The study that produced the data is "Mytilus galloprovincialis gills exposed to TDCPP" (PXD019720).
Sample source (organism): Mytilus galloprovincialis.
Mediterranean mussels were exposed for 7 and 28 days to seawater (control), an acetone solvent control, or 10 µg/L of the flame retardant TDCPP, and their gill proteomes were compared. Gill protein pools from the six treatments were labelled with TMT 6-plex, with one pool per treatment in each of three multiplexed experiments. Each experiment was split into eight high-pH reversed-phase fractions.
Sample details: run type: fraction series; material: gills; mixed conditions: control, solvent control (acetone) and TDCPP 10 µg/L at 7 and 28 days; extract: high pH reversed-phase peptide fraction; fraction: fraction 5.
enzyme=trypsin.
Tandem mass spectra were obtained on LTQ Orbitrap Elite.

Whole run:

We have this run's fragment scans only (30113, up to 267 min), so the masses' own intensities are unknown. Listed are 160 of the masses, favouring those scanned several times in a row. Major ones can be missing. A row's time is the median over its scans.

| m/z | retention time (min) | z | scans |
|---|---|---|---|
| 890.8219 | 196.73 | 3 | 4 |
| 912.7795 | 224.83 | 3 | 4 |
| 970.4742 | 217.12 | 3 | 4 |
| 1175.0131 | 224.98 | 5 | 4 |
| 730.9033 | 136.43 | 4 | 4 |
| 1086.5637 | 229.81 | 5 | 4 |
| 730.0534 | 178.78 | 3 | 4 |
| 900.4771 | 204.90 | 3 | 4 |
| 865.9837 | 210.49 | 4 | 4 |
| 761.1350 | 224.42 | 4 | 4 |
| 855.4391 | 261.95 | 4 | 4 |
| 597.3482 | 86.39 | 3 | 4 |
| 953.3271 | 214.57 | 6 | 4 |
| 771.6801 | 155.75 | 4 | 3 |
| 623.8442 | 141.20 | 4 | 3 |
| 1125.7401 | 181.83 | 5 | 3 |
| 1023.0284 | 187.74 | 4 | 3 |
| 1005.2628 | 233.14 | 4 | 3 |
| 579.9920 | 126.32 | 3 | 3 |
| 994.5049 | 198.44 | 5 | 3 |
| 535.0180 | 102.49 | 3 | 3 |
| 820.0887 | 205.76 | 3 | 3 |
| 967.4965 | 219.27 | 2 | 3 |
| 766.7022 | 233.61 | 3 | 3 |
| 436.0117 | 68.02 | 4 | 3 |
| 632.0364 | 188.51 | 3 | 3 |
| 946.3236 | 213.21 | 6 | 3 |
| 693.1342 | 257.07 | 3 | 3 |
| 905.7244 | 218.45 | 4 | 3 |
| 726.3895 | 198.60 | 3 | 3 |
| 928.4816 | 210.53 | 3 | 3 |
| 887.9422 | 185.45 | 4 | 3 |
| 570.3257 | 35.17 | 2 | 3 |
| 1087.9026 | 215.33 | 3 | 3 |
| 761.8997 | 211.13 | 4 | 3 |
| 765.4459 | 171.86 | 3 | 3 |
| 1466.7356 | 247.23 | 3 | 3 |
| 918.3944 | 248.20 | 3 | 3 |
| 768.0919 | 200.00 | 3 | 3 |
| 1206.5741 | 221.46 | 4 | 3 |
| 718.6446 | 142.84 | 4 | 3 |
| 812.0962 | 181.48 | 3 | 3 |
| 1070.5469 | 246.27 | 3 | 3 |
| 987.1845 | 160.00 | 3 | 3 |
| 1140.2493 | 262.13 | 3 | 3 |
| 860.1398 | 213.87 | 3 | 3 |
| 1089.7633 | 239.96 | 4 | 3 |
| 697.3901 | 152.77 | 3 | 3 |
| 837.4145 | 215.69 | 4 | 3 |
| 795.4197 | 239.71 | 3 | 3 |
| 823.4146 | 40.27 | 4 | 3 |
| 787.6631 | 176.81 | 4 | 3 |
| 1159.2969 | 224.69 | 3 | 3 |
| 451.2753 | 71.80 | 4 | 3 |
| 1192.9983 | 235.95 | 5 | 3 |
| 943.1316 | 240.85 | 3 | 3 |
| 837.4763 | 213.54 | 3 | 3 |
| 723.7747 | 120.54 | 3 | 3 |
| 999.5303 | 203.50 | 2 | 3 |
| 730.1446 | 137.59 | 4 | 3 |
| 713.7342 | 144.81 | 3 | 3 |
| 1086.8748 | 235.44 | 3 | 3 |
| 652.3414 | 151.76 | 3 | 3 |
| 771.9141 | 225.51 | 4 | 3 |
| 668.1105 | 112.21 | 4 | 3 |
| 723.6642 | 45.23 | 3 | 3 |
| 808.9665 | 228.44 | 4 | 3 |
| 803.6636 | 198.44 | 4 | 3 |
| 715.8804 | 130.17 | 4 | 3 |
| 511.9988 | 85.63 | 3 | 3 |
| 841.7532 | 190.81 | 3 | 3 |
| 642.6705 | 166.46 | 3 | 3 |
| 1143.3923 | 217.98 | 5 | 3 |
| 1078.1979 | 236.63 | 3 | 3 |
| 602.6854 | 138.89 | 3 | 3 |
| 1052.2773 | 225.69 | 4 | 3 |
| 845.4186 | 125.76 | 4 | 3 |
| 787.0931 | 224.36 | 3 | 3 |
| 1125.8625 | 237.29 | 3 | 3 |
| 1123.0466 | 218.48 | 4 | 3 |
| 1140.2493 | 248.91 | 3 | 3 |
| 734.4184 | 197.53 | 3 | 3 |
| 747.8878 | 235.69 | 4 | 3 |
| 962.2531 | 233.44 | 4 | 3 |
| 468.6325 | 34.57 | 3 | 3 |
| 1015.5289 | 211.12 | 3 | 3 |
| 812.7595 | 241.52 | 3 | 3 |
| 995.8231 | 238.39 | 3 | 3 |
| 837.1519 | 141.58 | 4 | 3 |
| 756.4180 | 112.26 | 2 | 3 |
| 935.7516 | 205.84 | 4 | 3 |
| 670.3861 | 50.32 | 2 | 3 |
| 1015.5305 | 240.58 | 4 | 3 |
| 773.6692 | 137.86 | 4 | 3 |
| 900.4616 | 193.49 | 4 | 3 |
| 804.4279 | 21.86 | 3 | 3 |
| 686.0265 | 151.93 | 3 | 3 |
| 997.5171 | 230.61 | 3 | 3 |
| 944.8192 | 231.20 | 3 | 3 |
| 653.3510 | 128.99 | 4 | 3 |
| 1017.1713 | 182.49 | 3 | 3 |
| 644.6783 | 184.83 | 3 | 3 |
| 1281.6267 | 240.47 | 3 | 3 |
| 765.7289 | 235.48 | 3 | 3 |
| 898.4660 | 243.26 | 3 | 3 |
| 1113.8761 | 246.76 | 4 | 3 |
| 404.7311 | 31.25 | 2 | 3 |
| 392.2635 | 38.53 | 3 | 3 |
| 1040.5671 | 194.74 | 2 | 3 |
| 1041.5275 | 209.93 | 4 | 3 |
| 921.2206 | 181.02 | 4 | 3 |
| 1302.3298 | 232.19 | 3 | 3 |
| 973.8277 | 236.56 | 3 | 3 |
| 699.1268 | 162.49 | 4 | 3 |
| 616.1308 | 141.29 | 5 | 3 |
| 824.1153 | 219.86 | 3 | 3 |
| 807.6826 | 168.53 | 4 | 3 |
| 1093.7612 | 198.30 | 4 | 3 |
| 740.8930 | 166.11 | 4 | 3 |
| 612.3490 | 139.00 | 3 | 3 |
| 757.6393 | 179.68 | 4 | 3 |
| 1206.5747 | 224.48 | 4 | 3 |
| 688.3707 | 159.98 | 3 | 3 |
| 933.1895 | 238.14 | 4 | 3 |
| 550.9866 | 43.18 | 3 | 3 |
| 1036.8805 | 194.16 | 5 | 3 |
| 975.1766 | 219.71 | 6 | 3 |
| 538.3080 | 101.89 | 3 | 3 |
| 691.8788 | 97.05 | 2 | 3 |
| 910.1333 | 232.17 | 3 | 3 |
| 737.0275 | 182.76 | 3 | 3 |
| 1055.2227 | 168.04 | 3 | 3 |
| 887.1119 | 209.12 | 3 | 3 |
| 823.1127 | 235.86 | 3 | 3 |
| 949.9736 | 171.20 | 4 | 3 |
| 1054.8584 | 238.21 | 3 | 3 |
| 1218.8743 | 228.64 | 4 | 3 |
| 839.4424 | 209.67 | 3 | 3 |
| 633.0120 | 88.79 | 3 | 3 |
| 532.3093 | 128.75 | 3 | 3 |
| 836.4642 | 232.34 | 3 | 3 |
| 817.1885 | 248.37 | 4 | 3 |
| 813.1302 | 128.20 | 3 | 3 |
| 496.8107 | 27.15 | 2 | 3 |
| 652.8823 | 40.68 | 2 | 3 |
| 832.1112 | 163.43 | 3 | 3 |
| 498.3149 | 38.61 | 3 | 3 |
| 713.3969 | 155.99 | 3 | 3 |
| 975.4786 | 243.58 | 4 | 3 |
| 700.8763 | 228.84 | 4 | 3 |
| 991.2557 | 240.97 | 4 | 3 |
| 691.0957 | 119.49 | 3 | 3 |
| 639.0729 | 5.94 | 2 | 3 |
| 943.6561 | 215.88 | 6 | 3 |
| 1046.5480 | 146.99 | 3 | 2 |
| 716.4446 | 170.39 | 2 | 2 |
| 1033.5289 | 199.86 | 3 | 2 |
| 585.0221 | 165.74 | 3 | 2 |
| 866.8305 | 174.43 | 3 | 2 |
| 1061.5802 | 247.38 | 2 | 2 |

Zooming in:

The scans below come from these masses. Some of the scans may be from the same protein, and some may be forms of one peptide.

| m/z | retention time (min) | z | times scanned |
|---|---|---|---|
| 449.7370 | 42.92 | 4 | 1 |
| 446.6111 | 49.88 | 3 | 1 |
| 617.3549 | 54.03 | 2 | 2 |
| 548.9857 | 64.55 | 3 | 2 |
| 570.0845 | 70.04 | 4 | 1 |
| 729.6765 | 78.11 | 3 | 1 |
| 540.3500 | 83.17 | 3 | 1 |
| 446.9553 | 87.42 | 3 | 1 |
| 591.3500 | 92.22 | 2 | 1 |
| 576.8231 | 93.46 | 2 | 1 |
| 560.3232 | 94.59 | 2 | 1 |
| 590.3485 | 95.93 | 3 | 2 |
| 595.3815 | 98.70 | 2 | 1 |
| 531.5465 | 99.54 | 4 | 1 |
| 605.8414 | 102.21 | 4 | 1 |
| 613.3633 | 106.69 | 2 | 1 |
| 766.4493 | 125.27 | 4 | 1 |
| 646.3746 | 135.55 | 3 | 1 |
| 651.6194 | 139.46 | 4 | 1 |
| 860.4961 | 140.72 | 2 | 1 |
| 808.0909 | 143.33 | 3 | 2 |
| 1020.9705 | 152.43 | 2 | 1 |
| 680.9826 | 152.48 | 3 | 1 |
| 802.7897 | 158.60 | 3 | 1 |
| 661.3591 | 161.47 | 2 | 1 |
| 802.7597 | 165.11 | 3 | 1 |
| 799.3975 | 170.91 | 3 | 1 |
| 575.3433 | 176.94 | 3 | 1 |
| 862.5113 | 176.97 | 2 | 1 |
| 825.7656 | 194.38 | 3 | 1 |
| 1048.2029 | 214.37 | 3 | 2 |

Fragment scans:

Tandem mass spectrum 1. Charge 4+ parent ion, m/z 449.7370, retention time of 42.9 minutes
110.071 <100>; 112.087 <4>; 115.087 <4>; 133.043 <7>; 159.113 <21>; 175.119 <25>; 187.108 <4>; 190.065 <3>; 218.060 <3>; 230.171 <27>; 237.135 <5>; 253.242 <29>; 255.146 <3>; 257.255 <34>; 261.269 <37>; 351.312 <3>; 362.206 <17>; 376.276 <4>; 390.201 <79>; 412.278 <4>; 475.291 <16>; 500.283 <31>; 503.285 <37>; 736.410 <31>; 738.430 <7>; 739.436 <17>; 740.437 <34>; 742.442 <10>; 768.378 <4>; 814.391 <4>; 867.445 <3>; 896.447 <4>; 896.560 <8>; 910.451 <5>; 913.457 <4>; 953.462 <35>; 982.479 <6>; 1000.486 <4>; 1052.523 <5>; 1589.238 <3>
Candidate sequences:
  [+229.1629]-C[+57.0215]IHSVGC[+57.0215]PRPVER | 0.90
Fragment ions: 175.119 = y1, 500.283 = y4, 390.201 = b1, 503.285 = b2, 736.410 = y6-NH3, 896.447 = y7-NH3, 953.462 = y8-NH3, 1052.523 = y9-NH3, 362.206 = a1, 475.291 = a2, 159.113 = internal SV-CO, 187.108 = internal SV, 190.065 = internal GC[+57.0215]-CO, 218.060 = internal GC[+57.0215], 110.071 = imm. H, 112.087 = imm. R-NH3, 133.043 = imm. C(cam), 230.171 = tag ion

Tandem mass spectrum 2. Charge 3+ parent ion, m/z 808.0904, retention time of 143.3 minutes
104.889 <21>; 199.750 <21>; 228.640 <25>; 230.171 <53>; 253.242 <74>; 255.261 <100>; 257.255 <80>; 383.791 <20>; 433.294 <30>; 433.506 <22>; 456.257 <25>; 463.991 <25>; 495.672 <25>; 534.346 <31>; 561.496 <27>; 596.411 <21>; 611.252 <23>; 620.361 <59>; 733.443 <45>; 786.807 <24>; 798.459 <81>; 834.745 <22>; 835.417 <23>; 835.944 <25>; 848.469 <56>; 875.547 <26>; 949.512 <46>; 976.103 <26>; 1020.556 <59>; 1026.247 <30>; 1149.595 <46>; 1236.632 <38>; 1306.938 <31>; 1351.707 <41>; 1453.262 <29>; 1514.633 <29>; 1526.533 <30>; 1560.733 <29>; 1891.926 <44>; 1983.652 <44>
Candidate sequences:
  [+229.1629]-VQYLDTAESM[+15.9949]QLTYTGK[+229.1629] | 0.99
Fragment ions: 433.294 = y2, 534.346 = y3, 798.459 = y5, 620.361 = b3, 733.443 = b4, 848.469 = b5, 949.512 = b6, 1020.556 = b7, 1149.595 = b8, 1236.632 = b9, 230.171 = tag ion

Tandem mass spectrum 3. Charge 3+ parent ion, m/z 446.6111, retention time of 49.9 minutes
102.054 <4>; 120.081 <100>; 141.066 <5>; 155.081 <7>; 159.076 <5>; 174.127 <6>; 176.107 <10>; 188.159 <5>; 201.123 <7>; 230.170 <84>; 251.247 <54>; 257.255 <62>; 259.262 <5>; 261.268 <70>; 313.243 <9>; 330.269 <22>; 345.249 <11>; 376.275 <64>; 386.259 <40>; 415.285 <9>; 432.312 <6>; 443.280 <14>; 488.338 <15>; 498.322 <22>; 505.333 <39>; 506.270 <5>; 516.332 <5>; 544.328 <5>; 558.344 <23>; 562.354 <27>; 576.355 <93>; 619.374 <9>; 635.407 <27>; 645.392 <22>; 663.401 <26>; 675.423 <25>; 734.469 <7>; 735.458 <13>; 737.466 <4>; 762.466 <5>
Candidate sequences:
  FK[+229.1629]GTVEAK[+229.1629] | 0.99
Fragment ions: 376.275 = y1, 576.355 = y3, 675.423 = y4, 505.333 = b2, 562.354 = b3, 663.401 = b4, 762.466 = b5, 558.344 = y3-H2O, 645.392 = b4-H2O, 635.407 = a4, 141.066 = internal GT-H2O, 159.076 = internal GT, 201.123 = internal TV, 415.285 = internal K[+229.1629]G, 498.322 = internal K[+229.1629]GT-H2O, 516.332 = internal K[+229.1629]GT, 102.054 = imm. E, 120.081 = imm. F, 230.170 = tag ion

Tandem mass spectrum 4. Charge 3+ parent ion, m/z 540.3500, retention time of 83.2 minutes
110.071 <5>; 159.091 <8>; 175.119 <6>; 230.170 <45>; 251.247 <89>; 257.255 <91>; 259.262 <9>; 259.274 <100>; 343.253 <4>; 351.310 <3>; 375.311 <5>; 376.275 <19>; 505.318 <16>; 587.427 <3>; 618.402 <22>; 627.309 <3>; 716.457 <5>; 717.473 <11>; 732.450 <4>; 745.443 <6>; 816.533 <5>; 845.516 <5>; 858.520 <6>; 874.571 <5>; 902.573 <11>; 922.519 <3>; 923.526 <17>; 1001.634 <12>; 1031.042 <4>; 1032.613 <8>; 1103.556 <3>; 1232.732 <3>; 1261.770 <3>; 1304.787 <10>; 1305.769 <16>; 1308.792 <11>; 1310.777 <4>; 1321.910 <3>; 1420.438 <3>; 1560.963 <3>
Candidate sequences:
  [+229.1629]-K[+229.1629]ESVVIEK[+229.1629] | 0.99
Fragment ions: 376.275 = y1, 505.318 = y2, 618.402 = y3, 717.473 = y4, 816.533 = y5, 1032.613 = y7, 587.427 = b1, 902.573 = b4, 1001.634 = b5, 874.571 = a4, 230.170 = tag ion

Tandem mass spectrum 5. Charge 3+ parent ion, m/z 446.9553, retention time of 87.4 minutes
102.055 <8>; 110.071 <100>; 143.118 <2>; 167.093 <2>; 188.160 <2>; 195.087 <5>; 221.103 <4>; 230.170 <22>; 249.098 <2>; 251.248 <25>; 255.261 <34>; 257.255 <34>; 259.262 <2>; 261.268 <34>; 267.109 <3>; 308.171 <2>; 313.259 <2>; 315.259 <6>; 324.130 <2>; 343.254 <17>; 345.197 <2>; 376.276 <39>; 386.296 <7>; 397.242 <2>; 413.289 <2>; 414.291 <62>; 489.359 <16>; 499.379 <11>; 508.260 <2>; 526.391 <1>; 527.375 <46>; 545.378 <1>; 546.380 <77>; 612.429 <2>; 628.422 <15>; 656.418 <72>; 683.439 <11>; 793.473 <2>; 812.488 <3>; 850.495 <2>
Candidate sequences:
  [+229.1629]-LAIEHGIK[+229.1629] | 0.99
Fragment ions: 376.276 = y1, 489.359 = y2, 546.380 = y3, 683.439 = y4, 812.488 = y5, 343.254 = b1, 414.291 = b2, 527.375 = b3, 656.418 = b4, 793.473 = b5, 397.242 = b5++, 850.495 = b6, 315.259 = a1, 386.296 = a2, 499.379 = a3, 628.422 = a4, 167.093 = internal HG-CO, 195.087 = internal HG, 249.098 = internal EH-H2O, 267.109 = internal EH, 308.171 = internal HGI, 324.130 = internal EHG, 102.055 = imm. E, 110.071 = imm. H, 230.170 = tag ion

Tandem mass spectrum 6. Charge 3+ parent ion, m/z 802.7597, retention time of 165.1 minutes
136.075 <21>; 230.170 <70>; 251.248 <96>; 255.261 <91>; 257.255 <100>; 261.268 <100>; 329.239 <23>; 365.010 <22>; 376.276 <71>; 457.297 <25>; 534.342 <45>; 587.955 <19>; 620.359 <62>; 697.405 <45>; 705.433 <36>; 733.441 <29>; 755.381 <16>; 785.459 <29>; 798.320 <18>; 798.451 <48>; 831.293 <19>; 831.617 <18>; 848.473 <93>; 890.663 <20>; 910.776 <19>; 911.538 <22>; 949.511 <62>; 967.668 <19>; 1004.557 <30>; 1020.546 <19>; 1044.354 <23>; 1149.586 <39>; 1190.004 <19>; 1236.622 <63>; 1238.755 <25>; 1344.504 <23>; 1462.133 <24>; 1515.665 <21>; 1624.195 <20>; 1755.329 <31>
Compared with scan 2, this peptide measures about 15.99 Da lighter. Recurring here: scan 2's b4, b5, b6, b7, b8, b9, y3 and y5.
Candidate sequences:
  [+229.1629]-VQYLDTAESMQLTYTGK[+229.1629] | 0.99
Fragment ions: 376.276 = y1, 534.342 = y3, 697.405 = y4, 798.451 = y5, 911.538 = y6, 329.239 = b1, 457.297 = b2, 620.359 = b3, 733.441 = b4, 848.473 = b5, 949.511 = b6, 1020.546 = b7, 1149.586 = b8, 1236.622 = b9, 136.075 = imm. Y, 230.170 = tag ion

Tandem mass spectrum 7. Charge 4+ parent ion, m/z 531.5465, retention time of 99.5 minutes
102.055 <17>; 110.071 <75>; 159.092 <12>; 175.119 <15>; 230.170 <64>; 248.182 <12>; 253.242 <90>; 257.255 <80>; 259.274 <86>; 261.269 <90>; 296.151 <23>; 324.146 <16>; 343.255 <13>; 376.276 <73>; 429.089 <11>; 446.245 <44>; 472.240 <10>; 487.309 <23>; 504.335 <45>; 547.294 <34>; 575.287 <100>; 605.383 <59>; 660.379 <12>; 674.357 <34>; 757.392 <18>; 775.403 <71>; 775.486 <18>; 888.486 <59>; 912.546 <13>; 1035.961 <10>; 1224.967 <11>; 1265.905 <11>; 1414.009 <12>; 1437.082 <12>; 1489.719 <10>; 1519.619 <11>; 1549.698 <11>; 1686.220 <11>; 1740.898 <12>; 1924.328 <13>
Candidate sequences:
  [+229.1629]-SEEVTIHWHGITQK[+229.1629] | 0.99
Fragment ions: 376.276 = y1, 504.335 = y2, 605.383 = y3, 775.486 = y5, 912.546 = y6, 446.245 = b2, 575.287 = b3, 674.357 = b4, 775.403 = b5, 888.486 = b6, 487.309 = y2-NH3, 757.392 = b5-H2O, 547.294 = a3, 296.151 = internal HW-CO, 324.146 = internal HW, 102.055 = imm. E, 110.071 = imm. H, 159.092 = imm. W, 230.170 = tag ion

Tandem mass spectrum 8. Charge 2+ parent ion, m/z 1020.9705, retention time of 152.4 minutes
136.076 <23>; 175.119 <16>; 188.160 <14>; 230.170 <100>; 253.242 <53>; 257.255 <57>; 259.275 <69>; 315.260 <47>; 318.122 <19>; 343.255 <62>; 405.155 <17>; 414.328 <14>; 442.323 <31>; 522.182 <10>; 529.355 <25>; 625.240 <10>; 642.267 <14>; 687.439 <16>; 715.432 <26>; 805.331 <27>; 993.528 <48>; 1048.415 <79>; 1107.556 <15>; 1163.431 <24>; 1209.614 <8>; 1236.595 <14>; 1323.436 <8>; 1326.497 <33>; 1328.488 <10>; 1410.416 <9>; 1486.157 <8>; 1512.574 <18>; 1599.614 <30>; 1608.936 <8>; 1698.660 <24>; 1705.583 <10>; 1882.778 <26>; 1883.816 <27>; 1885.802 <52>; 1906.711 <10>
Candidate sequences:
  [+229.1629]-LVSWYDNEYGYSC[+57.0215]R | 0.99
Fragment ions: 175.119 = y1, 642.267 = y5, 805.331 = y6, 1048.415 = y8, 1163.431 = y9, 1326.497 = y10, 1512.574 = y11, 1599.614 = y12, 1698.660 = y13, 343.255 = b1, 442.323 = b2, 529.355 = b3, 715.432 = b4, 993.528 = b6, 1107.556 = b7, 1236.595 = b8, 318.122 = y2-NH3, 405.155 = y3-NH3, 625.240 = y5-NH3, 315.260 = a1, 414.328 = a2, 687.439 = a4, 522.182 = internal YDNE, 136.076 = imm. Y, 230.170 = tag ion

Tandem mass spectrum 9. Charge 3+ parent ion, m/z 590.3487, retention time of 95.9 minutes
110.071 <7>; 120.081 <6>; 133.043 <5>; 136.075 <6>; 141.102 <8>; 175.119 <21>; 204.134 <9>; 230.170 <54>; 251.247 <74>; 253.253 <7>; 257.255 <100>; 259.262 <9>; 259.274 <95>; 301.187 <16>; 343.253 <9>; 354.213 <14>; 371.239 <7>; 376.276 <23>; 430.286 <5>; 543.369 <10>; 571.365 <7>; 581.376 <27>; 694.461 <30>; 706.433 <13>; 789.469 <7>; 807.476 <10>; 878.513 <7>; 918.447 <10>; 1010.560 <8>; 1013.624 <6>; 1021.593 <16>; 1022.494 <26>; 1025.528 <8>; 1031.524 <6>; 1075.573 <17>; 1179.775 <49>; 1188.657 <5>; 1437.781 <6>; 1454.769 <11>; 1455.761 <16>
Candidate sequences:
  [+229.1629]-K[+229.1629]GDNSDIPLPVR | 0.90
Fragment ions: 175.119 = y1, 371.239 = y3, 581.376 = y5, 694.461 = y6, 1010.560 = y9, 1075.573 = b6, 1188.657 = b7, 354.213 = y3-NH3, 878.513 = y8-H2O, 230.170 = tag ion

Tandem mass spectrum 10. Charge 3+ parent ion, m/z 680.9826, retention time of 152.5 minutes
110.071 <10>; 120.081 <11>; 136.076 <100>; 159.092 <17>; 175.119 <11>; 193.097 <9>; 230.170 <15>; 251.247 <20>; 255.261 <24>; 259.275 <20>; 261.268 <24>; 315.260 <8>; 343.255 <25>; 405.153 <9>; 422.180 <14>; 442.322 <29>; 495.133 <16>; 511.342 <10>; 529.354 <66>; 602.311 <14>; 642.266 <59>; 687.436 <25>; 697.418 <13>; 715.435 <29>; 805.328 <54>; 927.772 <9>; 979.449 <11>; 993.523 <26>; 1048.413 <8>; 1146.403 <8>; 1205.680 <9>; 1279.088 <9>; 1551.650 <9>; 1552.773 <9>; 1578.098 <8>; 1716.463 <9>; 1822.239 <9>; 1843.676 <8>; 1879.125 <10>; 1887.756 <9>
Same neutral mass as scan 8, at another charge and at about the same time. Recurring here: that scan's b2, b3, b4, b6, y1, y5, y6 and y8.
Candidate sequences:
  [+229.1629]-LVSWYDNEYGYSC[+57.0215]R | 0.99
Fragment ions: 175.119 = y1, 422.180 = y3, 642.266 = y5, 805.328 = y6, 1048.413 = y8, 343.255 = b1, 442.322 = b2, 529.354 = b3, 715.435 = b4, 993.523 = b6, 405.153 = y3-NH3, 511.342 = b3-H2O, 697.418 = b4-H2O, 315.260 = a1, 687.436 = a4, 136.076 = imm. Y, 159.092 = imm. W, 230.170 = tag ion

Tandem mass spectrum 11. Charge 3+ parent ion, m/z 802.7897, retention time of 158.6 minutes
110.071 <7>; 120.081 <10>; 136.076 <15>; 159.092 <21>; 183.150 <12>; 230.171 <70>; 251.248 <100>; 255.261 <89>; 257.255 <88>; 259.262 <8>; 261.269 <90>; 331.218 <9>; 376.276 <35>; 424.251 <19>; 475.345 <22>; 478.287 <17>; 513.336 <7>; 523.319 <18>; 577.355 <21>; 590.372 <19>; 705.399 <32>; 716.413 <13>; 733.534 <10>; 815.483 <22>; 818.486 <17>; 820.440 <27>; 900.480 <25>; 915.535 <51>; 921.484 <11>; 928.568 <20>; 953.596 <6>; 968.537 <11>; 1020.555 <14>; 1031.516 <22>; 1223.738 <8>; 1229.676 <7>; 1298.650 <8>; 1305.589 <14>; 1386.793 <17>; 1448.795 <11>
Candidate sequences:
  [+229.1629]-TFVQDTVYDEFVK[+229.1629]K[+229.1629] | 0.99
Fragment ions: 376.276 = y1, 733.534 = y2, 1223.738 = y6, 1386.793 = y7, 331.218 = b1, 478.287 = b2, 577.355 = b3, 820.440 = b5, 921.484 = b6, 1020.555 = b7, 1298.650 = b9, 120.081 = imm. F, 136.076 = imm. Y, 230.171 = tag ion
Likely co-fragmented peptide: [+229.1629]-GHVYDVMC[+57.0215]NWPIDDVK[+229.1629] (3+), giving 424.251 = b2, 475.345 = y2, 523.319 = b3, 590.372 = y3, 705.399 = y4, 818.486 = y5, 900.480 = b6, 915.535 = y6, 1031.516 = b7, 1305.589 = b9

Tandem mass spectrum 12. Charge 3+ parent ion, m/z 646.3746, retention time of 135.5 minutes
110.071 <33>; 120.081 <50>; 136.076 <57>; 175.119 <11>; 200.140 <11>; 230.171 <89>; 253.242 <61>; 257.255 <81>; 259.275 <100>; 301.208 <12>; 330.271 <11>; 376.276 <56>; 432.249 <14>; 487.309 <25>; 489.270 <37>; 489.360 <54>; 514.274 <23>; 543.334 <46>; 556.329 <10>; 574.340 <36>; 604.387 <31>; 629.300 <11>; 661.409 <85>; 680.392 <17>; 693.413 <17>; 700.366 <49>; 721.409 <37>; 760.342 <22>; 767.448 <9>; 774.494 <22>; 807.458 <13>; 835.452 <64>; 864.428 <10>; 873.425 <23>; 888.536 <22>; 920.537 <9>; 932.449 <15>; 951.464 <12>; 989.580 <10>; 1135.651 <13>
Candidate sequences:
  K[+229.1629]ESFNLTNLGDLK[+229.1629] | 0.95
Fragment ions: 376.276 = y1, 489.360 = y2, 604.387 = y3, 661.409 = y4, 774.494 = y5, 888.536 = y6, 989.580 = y7, 487.309 = b2, 574.340 = b3, 721.409 = b4, 835.452 = b5, 556.329 = b3-H2O, 330.271 = a1, 693.413 = a4, 807.458 = a5, 120.081 = imm. F, 230.171 = tag ion

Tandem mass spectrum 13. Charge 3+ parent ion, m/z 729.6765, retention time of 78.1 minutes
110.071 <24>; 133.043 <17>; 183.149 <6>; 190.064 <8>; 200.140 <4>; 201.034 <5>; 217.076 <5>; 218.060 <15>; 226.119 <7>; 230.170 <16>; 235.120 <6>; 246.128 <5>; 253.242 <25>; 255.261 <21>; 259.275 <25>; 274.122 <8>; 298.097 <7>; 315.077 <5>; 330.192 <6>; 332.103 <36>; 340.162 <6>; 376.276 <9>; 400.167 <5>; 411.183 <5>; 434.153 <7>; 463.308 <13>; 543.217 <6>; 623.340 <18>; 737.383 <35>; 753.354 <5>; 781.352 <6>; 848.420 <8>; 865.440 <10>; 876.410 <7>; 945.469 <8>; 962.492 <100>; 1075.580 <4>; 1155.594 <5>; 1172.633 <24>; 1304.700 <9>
Candidate sequences:
  C[+57.0215]GNIC[+57.0215]LC[+57.0215]HPIPQNC[+57.0215]SK[+229.1629] | 0.99
Fragment ions: 376.276 = y1, 463.308 = y2, 623.340 = y3, 737.383 = y4, 865.440 = y5, 962.492 = y6, 1075.580 = y7, 1172.633 = y8, 218.060 = b2, 332.103 = b3, 848.420 = y5-NH3, 945.469 = y6-NH3, 1155.594 = y8-NH3, 315.077 = b3-NH3, 133.043 = a1, 190.064 = a2, 226.119 = internal PQ, 235.120 = internal HP, 246.128 = internal IC[+57.0215]-CO, 274.122 = internal IC[+57.0215], 298.097 = internal C[+57.0215]H, 340.162 = internal PQN, 411.183 = internal LC[+57.0215]H, 434.153 = internal C[+57.0215]LC[+57.0215], 110.071 = imm. H, 230.170 = tag ion

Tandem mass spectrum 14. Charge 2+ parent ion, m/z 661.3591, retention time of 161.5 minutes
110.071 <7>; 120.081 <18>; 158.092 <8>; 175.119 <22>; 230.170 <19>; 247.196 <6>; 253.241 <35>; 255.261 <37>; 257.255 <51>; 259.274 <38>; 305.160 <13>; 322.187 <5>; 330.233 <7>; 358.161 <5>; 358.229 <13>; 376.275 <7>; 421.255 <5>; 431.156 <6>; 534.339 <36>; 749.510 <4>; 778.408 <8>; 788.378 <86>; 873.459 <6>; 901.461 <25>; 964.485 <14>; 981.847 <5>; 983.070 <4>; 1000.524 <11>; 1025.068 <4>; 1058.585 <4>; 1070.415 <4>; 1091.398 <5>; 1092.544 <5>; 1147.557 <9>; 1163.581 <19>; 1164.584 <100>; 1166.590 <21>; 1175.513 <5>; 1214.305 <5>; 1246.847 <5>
Candidate sequences:
  [+229.1629]-QWEDLVFR | 0.99
Fragment ions: 175.119 = y1, 322.187 = y2, 421.255 = y3, 534.339 = y4, 778.408 = y6, 964.485 = y7, 358.229 = b1, 788.378 = b4, 901.461 = b5, 1000.524 = b6, 158.092 = y1-NH3, 305.160 = y2-NH3, 330.233 = a1, 873.459 = a5, 358.161 = internal EDL, 431.156 = internal WED, 120.081 = imm. F, 230.170 = tag ion

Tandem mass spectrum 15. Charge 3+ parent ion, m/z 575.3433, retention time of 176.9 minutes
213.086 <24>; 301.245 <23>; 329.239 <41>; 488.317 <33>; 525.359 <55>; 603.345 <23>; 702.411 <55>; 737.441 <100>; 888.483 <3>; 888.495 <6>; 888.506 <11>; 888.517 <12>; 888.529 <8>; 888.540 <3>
Candidate sequences:
  [+229.1629]-VPVPDVSVVDLTVR | 0.99
Fragment ions: 488.317 = y4, 603.345 = y5, 702.411 = y6, 888.517 = y8, 329.239 = b1, 525.359 = b3, 737.441 = b5, 301.245 = a1, 213.086 = internal PD

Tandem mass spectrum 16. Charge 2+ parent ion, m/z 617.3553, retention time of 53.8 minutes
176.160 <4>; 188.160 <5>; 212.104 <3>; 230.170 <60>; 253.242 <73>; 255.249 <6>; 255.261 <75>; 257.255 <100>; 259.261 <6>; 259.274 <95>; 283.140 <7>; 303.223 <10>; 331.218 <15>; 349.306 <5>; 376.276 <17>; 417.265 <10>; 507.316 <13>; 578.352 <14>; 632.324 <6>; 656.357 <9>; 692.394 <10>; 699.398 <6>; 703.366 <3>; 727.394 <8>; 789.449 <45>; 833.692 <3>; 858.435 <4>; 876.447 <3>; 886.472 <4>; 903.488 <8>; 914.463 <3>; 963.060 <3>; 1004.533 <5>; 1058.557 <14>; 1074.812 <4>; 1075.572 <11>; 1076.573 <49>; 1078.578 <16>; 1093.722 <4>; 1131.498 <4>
Candidate sequences:
  [+229.1629]-TNPNAMK[+229.1629] | 0.99
Fragment ions: 376.276 = y1, 507.316 = y2, 578.352 = y3, 692.394 = y4, 789.449 = y5, 903.488 = y6, 331.218 = b1, 656.357 = b4, 727.394 = b5, 858.435 = b6, 886.472 = y6-NH3, 303.223 = a1, 417.265 = a2, 699.398 = a5, 283.140 = internal PNA, 230.170 = tag ion

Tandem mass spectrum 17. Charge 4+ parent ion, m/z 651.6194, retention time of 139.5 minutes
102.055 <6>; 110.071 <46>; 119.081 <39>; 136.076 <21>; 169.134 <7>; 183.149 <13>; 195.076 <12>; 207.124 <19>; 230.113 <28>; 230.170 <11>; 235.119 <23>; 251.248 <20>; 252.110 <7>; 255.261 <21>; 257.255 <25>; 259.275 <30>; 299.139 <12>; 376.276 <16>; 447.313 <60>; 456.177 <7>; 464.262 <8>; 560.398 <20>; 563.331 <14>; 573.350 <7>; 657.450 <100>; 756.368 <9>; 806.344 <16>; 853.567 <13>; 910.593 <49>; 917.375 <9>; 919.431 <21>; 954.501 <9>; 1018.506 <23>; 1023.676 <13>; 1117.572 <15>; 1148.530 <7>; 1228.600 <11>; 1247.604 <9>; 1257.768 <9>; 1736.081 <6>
Candidate sequences:
  TQYYEVHNIVVPHIGPVPIAK[+229.1629] | 0.99
Fragment ions: 376.276 = y1, 447.313 = y2, 560.398 = y3, 657.450 = y4, 853.567 = y6, 910.593 = y7, 1023.676 = y8, 230.113 = b2, 1148.530 = b9, 1247.604 = b10, 207.124 = internal PH-CO, 235.119 = internal PH, 252.110 = internal HN, 456.177 = internal YYE, 464.262 = internal VHNI, 102.055 = imm. E, 110.071 = imm. H, 136.076 = imm. Y, 230.170 = tag ion

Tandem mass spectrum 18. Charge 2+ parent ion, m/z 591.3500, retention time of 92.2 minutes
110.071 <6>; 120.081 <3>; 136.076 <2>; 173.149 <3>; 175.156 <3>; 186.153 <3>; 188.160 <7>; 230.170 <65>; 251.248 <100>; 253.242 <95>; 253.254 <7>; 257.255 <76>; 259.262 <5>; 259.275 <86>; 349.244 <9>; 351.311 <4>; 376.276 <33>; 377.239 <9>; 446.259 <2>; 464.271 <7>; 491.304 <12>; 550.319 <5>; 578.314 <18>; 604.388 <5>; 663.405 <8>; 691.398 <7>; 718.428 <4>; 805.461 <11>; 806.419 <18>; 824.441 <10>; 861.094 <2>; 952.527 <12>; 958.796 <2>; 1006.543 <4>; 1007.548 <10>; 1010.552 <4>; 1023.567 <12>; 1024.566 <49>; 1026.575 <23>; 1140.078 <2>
Candidate sequences: no peptide assigned

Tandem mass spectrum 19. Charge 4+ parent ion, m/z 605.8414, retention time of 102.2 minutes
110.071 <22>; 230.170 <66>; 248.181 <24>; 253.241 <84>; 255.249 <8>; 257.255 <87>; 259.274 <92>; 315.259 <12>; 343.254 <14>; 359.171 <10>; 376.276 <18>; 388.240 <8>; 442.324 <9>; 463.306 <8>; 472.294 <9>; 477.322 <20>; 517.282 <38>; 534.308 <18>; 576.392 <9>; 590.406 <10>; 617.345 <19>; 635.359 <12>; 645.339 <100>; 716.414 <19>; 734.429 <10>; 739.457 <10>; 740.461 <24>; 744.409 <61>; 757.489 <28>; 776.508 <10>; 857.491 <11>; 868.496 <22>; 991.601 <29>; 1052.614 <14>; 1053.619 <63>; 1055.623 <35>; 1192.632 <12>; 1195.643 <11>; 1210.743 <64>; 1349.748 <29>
Candidate sequences:
  [+229.1629]-GTEQVIVDPFNPHPQK[+229.1629]R | 0.99
Fragment ions: 757.489 = y4, 991.601 = y6, 635.359 = y14+++, 388.240 = b2, 517.282 = b3, 645.339 = b4, 744.409 = b5, 857.491 = b6, 740.461 = y4-NH3, 617.345 = a4, 716.414 = a5, 359.171 = internal PFN, 110.071 = imm. H, 230.170 = tag ion

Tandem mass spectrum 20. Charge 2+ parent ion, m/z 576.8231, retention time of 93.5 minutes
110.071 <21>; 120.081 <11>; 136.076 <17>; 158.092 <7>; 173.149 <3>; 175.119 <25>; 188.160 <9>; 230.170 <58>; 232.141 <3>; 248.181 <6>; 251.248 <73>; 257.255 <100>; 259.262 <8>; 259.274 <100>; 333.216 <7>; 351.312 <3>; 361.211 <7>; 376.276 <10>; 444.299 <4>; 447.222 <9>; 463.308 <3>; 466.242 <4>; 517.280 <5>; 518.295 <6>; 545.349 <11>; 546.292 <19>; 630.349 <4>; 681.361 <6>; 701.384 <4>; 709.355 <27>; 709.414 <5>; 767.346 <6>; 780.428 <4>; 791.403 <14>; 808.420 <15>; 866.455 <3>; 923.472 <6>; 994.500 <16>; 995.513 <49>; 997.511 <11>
Candidate sequences:
  [+229.1629]-GC[+57.0215]VYVLGR | 0.99
Fragment ions: 175.119 = y1, 232.141 = y2, 866.455 = y7, 447.222 = b2, 546.292 = b3, 709.355 = b4, 808.420 = b5, 158.092 = y1-NH3, 518.295 = a3, 681.361 = a4, 780.428 = a5, 136.076 = imm. Y, 230.170 = tag ion

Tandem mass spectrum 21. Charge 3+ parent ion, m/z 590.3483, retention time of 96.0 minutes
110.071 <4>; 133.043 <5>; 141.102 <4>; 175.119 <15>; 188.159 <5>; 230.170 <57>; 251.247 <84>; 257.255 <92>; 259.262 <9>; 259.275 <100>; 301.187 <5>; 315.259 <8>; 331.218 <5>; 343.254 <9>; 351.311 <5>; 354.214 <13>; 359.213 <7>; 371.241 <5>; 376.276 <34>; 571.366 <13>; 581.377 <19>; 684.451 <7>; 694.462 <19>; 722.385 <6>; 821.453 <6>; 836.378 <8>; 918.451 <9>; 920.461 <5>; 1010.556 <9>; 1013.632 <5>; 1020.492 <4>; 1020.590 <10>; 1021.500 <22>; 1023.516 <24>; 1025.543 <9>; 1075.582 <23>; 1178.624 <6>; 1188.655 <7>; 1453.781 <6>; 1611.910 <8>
The same precursor as scan 9 and at about the same time. Shared peaks include scan 9's b6, b7, y1, y3, y5, y6 and y9.
Candidate sequences:
  [+229.1629]-K[+229.1629]GDNSDIPLPVR | 0.90
Fragment ions: 175.119 = y1, 371.241 = y3, 581.377 = y5, 694.462 = y6, 1010.556 = y9, 1075.582 = b6, 1188.655 = b7, 354.214 = y3-NH3, 230.170 = tag ion

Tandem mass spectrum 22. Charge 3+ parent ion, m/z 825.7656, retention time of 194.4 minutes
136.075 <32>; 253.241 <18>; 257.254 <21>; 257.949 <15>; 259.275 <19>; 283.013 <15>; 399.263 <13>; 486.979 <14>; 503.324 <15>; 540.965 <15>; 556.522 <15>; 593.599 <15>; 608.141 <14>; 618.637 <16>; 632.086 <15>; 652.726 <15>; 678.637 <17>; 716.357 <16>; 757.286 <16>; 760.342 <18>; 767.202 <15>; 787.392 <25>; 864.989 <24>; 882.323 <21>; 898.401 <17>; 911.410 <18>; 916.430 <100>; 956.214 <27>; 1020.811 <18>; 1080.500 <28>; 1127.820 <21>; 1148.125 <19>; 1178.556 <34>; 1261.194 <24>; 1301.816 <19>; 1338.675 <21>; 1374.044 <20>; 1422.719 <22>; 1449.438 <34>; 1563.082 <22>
Candidate sequences:
  [+229.1629]-WGDAGAEYVVESTGVFTTK[+229.1629] | 0.60
Fragment ions: 716.357 = b5, 787.392 = b6, 916.430 = b7, 1178.556 = b9, 136.075 = imm. Y

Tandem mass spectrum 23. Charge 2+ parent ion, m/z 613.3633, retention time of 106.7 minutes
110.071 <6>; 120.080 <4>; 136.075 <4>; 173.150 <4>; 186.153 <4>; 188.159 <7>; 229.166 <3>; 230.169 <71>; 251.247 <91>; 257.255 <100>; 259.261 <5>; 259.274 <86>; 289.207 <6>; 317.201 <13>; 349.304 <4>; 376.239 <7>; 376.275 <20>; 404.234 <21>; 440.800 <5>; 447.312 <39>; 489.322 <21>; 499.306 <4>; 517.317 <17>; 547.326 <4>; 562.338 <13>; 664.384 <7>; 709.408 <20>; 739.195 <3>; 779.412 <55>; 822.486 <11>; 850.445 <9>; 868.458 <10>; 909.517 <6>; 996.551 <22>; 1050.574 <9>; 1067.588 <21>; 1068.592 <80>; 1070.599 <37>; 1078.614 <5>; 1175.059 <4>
Candidate sequences:
  [+229.1629]-SSIFDAK[+229.1629] | 0.99
Fragment ions: 376.275 = y1, 447.312 = y2, 562.338 = y3, 709.408 = y4, 822.486 = y5, 909.517 = y6, 317.201 = b1, 404.234 = b2, 517.317 = b3, 664.384 = b4, 779.412 = b5, 850.445 = b6, 499.306 = b3-H2O, 289.207 = a1, 376.239 = a2, 489.322 = a3, 120.080 = imm. F, 230.169 = tag ion

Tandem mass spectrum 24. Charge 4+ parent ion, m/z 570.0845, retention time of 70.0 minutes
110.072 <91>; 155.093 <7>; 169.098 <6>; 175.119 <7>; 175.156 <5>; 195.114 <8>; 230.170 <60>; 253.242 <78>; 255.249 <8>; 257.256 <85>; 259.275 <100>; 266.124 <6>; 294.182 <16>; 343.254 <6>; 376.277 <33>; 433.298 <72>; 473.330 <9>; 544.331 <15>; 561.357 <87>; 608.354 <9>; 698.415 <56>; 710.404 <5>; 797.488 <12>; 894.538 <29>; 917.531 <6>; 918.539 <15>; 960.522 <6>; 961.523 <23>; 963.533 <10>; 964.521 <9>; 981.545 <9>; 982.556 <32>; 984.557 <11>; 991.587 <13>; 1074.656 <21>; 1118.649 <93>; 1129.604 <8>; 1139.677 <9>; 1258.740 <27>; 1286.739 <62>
Candidate sequences:
  [+229.1629]-LK[+229.1629]SDTDPAPPVHQGK[+229.1629] | 0.99
Fragment ions: 376.277 = y1, 433.298 = y2, 561.357 = y3, 698.415 = y4, 797.488 = y5, 894.538 = y6, 991.587 = y7, 343.254 = b1, 1118.649 = b6, 608.354 = b7++, 1286.739 = b8, 544.331 = y3-NH3, 1258.740 = a8, 169.098 = internal PA, 195.114 = internal PP, 266.124 = internal HQ, 294.182 = internal PPV, 110.072 = imm. H, 230.170 = tag ion

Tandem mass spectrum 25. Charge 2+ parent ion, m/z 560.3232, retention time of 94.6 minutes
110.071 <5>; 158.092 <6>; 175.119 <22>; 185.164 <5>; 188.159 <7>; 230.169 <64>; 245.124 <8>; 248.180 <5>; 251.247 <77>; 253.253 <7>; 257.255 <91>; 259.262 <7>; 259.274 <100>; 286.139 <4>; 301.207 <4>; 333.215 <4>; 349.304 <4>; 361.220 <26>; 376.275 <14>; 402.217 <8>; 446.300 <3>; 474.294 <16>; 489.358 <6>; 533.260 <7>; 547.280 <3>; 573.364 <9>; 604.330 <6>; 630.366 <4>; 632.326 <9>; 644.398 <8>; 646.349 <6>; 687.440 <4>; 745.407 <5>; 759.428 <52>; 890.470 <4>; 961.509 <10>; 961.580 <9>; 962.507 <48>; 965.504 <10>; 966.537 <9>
Candidate sequences:
  [+229.1629]-MIVADVSR | 0.98
Fragment ions: 175.119 = y1, 361.220 = y3, 547.280 = y5, 646.349 = y6, 474.294 = b2, 573.364 = b3, 644.398 = b4, 759.428 = b5, 158.092 = y1-NH3, 245.124 = y2-NH3, 333.215 = a1, 446.300 = a2, 286.139 = internal VAD, 230.169 = tag ion

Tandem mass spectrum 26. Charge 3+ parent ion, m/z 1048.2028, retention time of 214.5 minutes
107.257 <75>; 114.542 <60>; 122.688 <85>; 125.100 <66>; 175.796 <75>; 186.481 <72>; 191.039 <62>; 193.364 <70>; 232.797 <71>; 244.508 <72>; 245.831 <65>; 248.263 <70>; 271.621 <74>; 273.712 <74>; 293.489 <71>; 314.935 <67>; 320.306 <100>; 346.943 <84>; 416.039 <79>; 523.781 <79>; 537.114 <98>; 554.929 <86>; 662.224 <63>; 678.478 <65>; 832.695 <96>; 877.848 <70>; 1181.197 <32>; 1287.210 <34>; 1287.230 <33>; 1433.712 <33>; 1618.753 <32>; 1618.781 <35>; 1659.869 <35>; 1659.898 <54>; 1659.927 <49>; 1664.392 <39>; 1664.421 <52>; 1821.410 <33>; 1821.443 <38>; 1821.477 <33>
Candidate sequences: unidentified

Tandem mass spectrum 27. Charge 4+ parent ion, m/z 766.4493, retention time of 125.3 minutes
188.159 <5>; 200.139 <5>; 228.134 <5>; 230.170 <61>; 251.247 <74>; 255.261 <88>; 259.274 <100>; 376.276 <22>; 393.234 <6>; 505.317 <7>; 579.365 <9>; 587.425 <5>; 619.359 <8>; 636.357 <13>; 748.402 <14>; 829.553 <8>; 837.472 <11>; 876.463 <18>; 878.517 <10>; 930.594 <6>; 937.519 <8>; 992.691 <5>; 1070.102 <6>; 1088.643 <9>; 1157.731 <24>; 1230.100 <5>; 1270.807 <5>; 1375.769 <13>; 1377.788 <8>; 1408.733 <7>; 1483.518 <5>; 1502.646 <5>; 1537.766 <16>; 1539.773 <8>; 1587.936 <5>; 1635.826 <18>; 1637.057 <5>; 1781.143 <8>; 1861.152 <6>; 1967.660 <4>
Candidate sequences:
  [+229.1629]-K[+229.1629]LETLNLVETETK[+229.1629]QENEK[+229.1629] | 0.99
Fragment ions: 376.276 = y1, 505.317 = y2, 619.359 = y3, 748.402 = y4, 876.463 = y5, 587.425 = b1, 829.553 = b3, 930.594 = b4, 1157.731 = b6, 579.365 = b6++, 1270.807 = b7, 230.170 = tag ion

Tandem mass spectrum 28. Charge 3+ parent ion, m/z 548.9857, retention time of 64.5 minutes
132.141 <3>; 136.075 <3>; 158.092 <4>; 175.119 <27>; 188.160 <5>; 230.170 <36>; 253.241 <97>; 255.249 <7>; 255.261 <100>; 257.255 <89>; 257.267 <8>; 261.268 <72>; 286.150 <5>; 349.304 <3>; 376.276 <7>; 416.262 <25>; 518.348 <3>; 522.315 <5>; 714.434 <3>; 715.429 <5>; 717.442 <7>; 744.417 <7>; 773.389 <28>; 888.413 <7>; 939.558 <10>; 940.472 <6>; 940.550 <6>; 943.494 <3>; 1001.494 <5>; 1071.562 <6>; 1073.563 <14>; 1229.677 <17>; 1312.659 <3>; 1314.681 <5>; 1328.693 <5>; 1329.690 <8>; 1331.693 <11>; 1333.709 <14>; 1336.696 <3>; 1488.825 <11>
Candidate sequences:
  [+229.1629]-GK[+229.1629]LDGNADLQR | 0.99
Fragment ions: 175.119 = y1, 416.262 = y3, 773.389 = y7, 888.413 = y8, 1001.494 = y9, 522.315 = b6++, 1229.677 = b8, 158.092 = y1-NH3, 286.150 = y2-NH3, 230.170 = tag ion

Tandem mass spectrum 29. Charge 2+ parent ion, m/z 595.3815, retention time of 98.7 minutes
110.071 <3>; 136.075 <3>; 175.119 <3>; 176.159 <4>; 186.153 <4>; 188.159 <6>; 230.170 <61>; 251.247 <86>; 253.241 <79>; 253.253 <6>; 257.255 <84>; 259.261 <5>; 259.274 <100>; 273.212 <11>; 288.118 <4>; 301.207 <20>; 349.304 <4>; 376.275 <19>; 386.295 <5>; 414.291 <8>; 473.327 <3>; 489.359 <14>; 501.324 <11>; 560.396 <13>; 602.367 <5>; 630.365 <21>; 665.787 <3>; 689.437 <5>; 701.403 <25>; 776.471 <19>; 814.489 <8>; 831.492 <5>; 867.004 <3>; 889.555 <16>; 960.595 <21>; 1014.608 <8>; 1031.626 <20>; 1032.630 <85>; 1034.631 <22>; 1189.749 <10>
Candidate sequences:
  [+229.1629]-ALSEALK[+229.1629] | 0.50
  [+229.1629]-ALSEAIK[+229.1629] | 0.50
Leucine and isoleucine cannot be told apart here.
Fragment ions for the leading candidate: 376.275 = y1, 489.359 = y2, 560.396 = y3, 689.437 = y4, 776.471 = y5, 889.555 = y6, 301.207 = b1, 414.291 = b2, 501.324 = b3, 630.365 = b4, 701.403 = b5, 814.489 = b6, 273.212 = a1, 386.295 = a2, 473.327 = a3, 602.367 = a4, 1189.749 = prec, 288.118 = internal SEA, 230.170 = tag ion

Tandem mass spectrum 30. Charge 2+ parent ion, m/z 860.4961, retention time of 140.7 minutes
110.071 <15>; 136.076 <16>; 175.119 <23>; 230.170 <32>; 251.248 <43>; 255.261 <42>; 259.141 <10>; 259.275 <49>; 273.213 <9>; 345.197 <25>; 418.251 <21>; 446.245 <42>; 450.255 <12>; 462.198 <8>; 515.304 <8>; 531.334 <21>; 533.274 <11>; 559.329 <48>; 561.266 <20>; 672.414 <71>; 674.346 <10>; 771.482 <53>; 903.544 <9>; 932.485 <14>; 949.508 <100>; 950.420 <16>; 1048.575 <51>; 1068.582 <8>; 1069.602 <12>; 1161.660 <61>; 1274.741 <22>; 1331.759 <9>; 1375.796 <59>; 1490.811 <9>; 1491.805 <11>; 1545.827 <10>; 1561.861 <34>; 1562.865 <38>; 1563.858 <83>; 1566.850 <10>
Candidate sequences:
  [+229.1629]-DTIIVPSGGYVITR | 0.99
Fragment ions: 175.119 = y1, 949.508 = y9, 1048.575 = y10, 1161.660 = y11, 1274.741 = y12, 1375.796 = y13, 345.197 = b1, 446.245 = b2, 559.329 = b3, 672.414 = b4, 771.482 = b5, 1069.602 = b9, 259.141 = y2-NH3, 932.485 = y9-NH3, 418.251 = a2, 531.334 = a3, 462.198 = internal PSGGY, 561.266 = internal PSGGYV, 136.076 = imm. Y, 230.170 = tag ion

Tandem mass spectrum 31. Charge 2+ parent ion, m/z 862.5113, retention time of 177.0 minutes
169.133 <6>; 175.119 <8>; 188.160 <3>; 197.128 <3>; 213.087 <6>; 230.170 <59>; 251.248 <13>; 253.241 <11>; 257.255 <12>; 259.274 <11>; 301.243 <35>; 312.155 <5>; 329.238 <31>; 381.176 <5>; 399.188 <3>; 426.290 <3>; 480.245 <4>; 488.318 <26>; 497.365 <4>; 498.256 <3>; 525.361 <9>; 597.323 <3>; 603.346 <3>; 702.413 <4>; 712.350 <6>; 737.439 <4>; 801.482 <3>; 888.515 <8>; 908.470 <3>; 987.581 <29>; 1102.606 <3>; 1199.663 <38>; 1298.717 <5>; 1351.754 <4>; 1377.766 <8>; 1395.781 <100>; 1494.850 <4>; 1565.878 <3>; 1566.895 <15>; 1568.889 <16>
The same neutral mass as scan 15, at another charge and at about the same time. The peaks in common include that scan's b1, b3, b5, y4, y5, y6 and y8.
Candidate sequences:
  [+229.1629]-VPVPDVSVVDLTVR | 0.99
Fragment ions: 175.119 = y1, 488.318 = y4, 603.346 = y5, 702.413 = y6, 801.482 = y7, 888.515 = y8, 987.581 = y9, 1102.606 = y10, 1199.663 = y11, 1395.781 = y13, 329.238 = b1, 426.290 = b2, 525.361 = b3, 737.439 = b5, 1377.766 = y13-H2O, 301.243 = a1, 497.365 = a3, 169.133 = internal PV-CO, 197.128 = internal PV, 213.087 = internal PD, 312.155 = internal VPD, 399.188 = internal PDVS, 498.256 = internal PDVSV, 597.323 = internal PDVSVV, 230.170 = tag ion

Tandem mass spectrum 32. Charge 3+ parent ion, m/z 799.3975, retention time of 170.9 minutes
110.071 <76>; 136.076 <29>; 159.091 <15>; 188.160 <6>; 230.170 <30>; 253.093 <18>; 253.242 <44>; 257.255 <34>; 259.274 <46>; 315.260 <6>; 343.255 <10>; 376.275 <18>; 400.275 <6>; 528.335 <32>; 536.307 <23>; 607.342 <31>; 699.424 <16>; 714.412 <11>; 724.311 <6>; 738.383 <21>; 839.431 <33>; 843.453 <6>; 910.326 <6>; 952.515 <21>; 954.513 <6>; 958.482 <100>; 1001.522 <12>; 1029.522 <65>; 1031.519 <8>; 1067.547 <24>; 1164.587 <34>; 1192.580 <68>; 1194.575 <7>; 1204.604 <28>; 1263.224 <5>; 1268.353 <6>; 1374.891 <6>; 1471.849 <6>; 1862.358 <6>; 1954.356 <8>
Candidate sequences:
  [+229.1629]-LGQWEDAYHDLTMAC[+57.0215]K[+229.1629] | 0.99
Fragment ions: 376.275 = y1, 536.307 = y2, 607.342 = y3, 738.383 = y4, 839.431 = y5, 952.515 = y6, 1067.547 = y7, 1204.604 = y8, 343.255 = b1, 400.275 = b2, 528.335 = b3, 714.412 = b4, 843.453 = b5, 958.482 = b6, 1029.522 = b7, 1192.580 = b8, 315.260 = a1, 1001.522 = a7, 1164.587 = a8, 253.093 = internal HD, 110.071 = imm. H, 136.076 = imm. Y, 159.091 = imm. W, 230.170 = tag ion

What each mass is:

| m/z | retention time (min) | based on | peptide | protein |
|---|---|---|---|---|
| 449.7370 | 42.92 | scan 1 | [+229.1629]-C[+57.0215]IHSVGC[+57.0215]PRPVER | phosphoenolpyruvate carboxykinase (GTP) (A0A8B6CG53) |
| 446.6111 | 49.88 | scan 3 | FK[+229.1629]GTVEAK[+229.1629] | Glyceraldehyde-3-phosphate dehydrogenase (A0A8B6DZ81) |
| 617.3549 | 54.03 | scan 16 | [+229.1629]-TNPNAMK[+229.1629] | phosphoenolpyruvate carboxykinase (GTP) (A0A8B6CG53) |
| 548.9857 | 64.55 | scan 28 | [+229.1629]-GK[+229.1629]LDGNADLQR | Isocitrate dehydrogenase [NADP] (I1VYX4) |
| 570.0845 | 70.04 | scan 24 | [+229.1629]-LK[+229.1629]SDTDPAPPVHQGK[+229.1629] | Uncharacterized protein (A0A8B6ENM9) |
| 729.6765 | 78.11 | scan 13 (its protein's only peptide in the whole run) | C[+57.0215]GNIC[+57.0215]LC[+57.0215]HPIPQNC[+57.0215]SK[+229.1629] | Uncharacterized protein (A0A8B6BXB2) (rests on one peptide) |
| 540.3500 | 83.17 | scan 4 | [+229.1629]-K[+229.1629]ESVVIEK[+229.1629] | STE20-like kinase (A0A8B6CCH4) |
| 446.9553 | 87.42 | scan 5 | [+229.1629]-LAIEHGIK[+229.1629] | Ras-related protein Rab-8A (A0A8B6CVN8) |
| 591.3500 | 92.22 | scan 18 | unlabelled | - |
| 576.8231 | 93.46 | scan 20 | [+229.1629]-GC[+57.0215]VYVLGR | Argininosuccinate synthase (A0A8B6HSX4) |
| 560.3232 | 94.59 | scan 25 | [+229.1629]-MIVADVSR | Argininosuccinate synthase (A0A8B6HSX4) |
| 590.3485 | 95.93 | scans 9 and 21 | [+229.1629]-K[+229.1629]GDNSDIPLPVR | E3 ubiquitin-protein ligase CBL (A0A8B6DER6) |
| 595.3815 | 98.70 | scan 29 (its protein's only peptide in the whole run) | [+229.1629]-ALSEALK[+229.1629] (I or L uncertain) | PH domain-containing protein (A0A8B6HDH7) (rests on one peptide) |
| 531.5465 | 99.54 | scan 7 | [+229.1629]-SEEVTIHWHGITQK[+229.1629] | Uncharacterized protein (A0A8B6ENM9) |
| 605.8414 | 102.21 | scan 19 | [+229.1629]-GTEQVIVDPFNPHPQK[+229.1629]R | E3 ubiquitin-protein ligase CBL (A0A8B6DER6) |
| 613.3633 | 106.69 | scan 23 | [+229.1629]-SSIFDAK[+229.1629] | Glyceraldehyde-3-phosphate dehydrogenase (A0A8B6DZ81) |
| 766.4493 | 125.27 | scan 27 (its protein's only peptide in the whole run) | [+229.1629]-K[+229.1629]LETLNLVETETK[+229.1629]QENEK[+229.1629] | Ras and EF-hand domain-containing protein (A0A8B6FI90) (rests on one peptide) |
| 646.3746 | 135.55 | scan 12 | K[+229.1629]ESFNLTNLGDLK[+229.1629] | phosphoenolpyruvate carboxykinase (GTP) (A0A8B6CG53) |
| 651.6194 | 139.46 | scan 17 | TQYYEVHNIVVPHIGPVPIAK[+229.1629] | phosphoenolpyruvate carboxykinase (GTP) (A0A8B6CG53) |
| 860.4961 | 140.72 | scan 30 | [+229.1629]-DTIIVPSGGYVITR | Uncharacterized protein (A0A8B6ENM9) |
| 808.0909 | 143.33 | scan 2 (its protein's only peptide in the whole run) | [+229.1629]-VQYLDTAESM[+15.9949]QLTYTGK[+229.1629] | VWFA domain-containing protein (A0A8B6EJF4) (rests on one peptide) |
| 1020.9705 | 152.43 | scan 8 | [+229.1629]-LVSWYDNEYGYSC[+57.0215]R | Glyceraldehyde-3-phosphate dehydrogenase (A0A8B6DZ81) |
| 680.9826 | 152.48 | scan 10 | [+229.1629]-LVSWYDNEYGYSC[+57.0215]R | Glyceraldehyde-3-phosphate dehydrogenase (A0A8B6DZ81) |
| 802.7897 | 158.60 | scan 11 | [+229.1629]-TFVQDTVYDEFVK[+229.1629]K[+229.1629] | Omega-crystallin (A0A8B6GTS1) |
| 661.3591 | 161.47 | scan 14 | [+229.1629]-QWEDLVFR | STE20-like kinase (A0A8B6CCH4) |
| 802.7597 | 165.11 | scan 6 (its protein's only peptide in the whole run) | [+229.1629]-VQYLDTAESMQLTYTGK[+229.1629] | VWFA domain-containing protein (A0A8B6EJF4) (rests on one peptide) |
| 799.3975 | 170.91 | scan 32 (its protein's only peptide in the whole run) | [+229.1629]-LGQWEDAYHDLTMAC[+57.0215]K[+229.1629] | Suppressor of tumorigenicity protein 13 (A0A8B6DGK3) (rests on one peptide) |
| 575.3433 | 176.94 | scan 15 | [+229.1629]-VPVPDVSVVDLTVR | Glyceraldehyde-3-phosphate dehydrogenase (A0A8B6DZ81) |
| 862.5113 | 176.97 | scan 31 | [+229.1629]-VPVPDVSVVDLTVR | Glyceraldehyde-3-phosphate dehydrogenase (A0A8B6DZ81) |
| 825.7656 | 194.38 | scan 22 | [+229.1629]-WGDAGAEYVVESTGVFTTK[+229.1629] (uncertain) | Glyceraldehyde-3-phosphate dehydrogenase (A0A8B6DZ81), if the peptide is right |
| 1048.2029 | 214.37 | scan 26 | unlabelled | - |

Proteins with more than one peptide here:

- Scans 1, 12, 16 and 17: 4 peptides of phosphoenolpyruvate carboxykinase (GTP) (MGAL_10B018446, A0A8B6CG53). These scans cover residues 18-38, 214-226, 366-372 and 584-596 of its 646 residues.
- Scans 3, 8, 10, 15, 23 and 31: 4 peptides of Glyceraldehyde-3-phosphate dehydrogenase (MGAL_10B004219, A0A8B6DZ81). These scans cover residues 54-61, 233-246, 290-296 and 308-321 of its 335 residues. Scan 22 may belong here too.
- Scans 4 and 14: 2 peptides of STE20-like kinase (MGAL_10B065022, A0A8B6CCH4). These scans cover residues 382-389 and 1159-1166 of its 1271 residues.
- Scans 7, 24 and 30: 3 peptides of Uncharacterized protein (MGAL_10B039392, A0A8B6ENM9). These scans cover residues 115-128, 404-418 and 574-587 of its 718 residues.
- Scans 9, 19 and 21: 2 peptides of E3 ubiquitin-protein ligase CBL (MGAL_10B064569, A0A8B6DER6). These scans cover residues 399-415 and 648-659 of its 721 residues.
- Scans 20 and 25: 2 peptides of Argininosuccinate synthase (MGAL_10B048083, A0A8B6HSX4). These scans cover residues 60-67 and 357-364 of its 412 residues.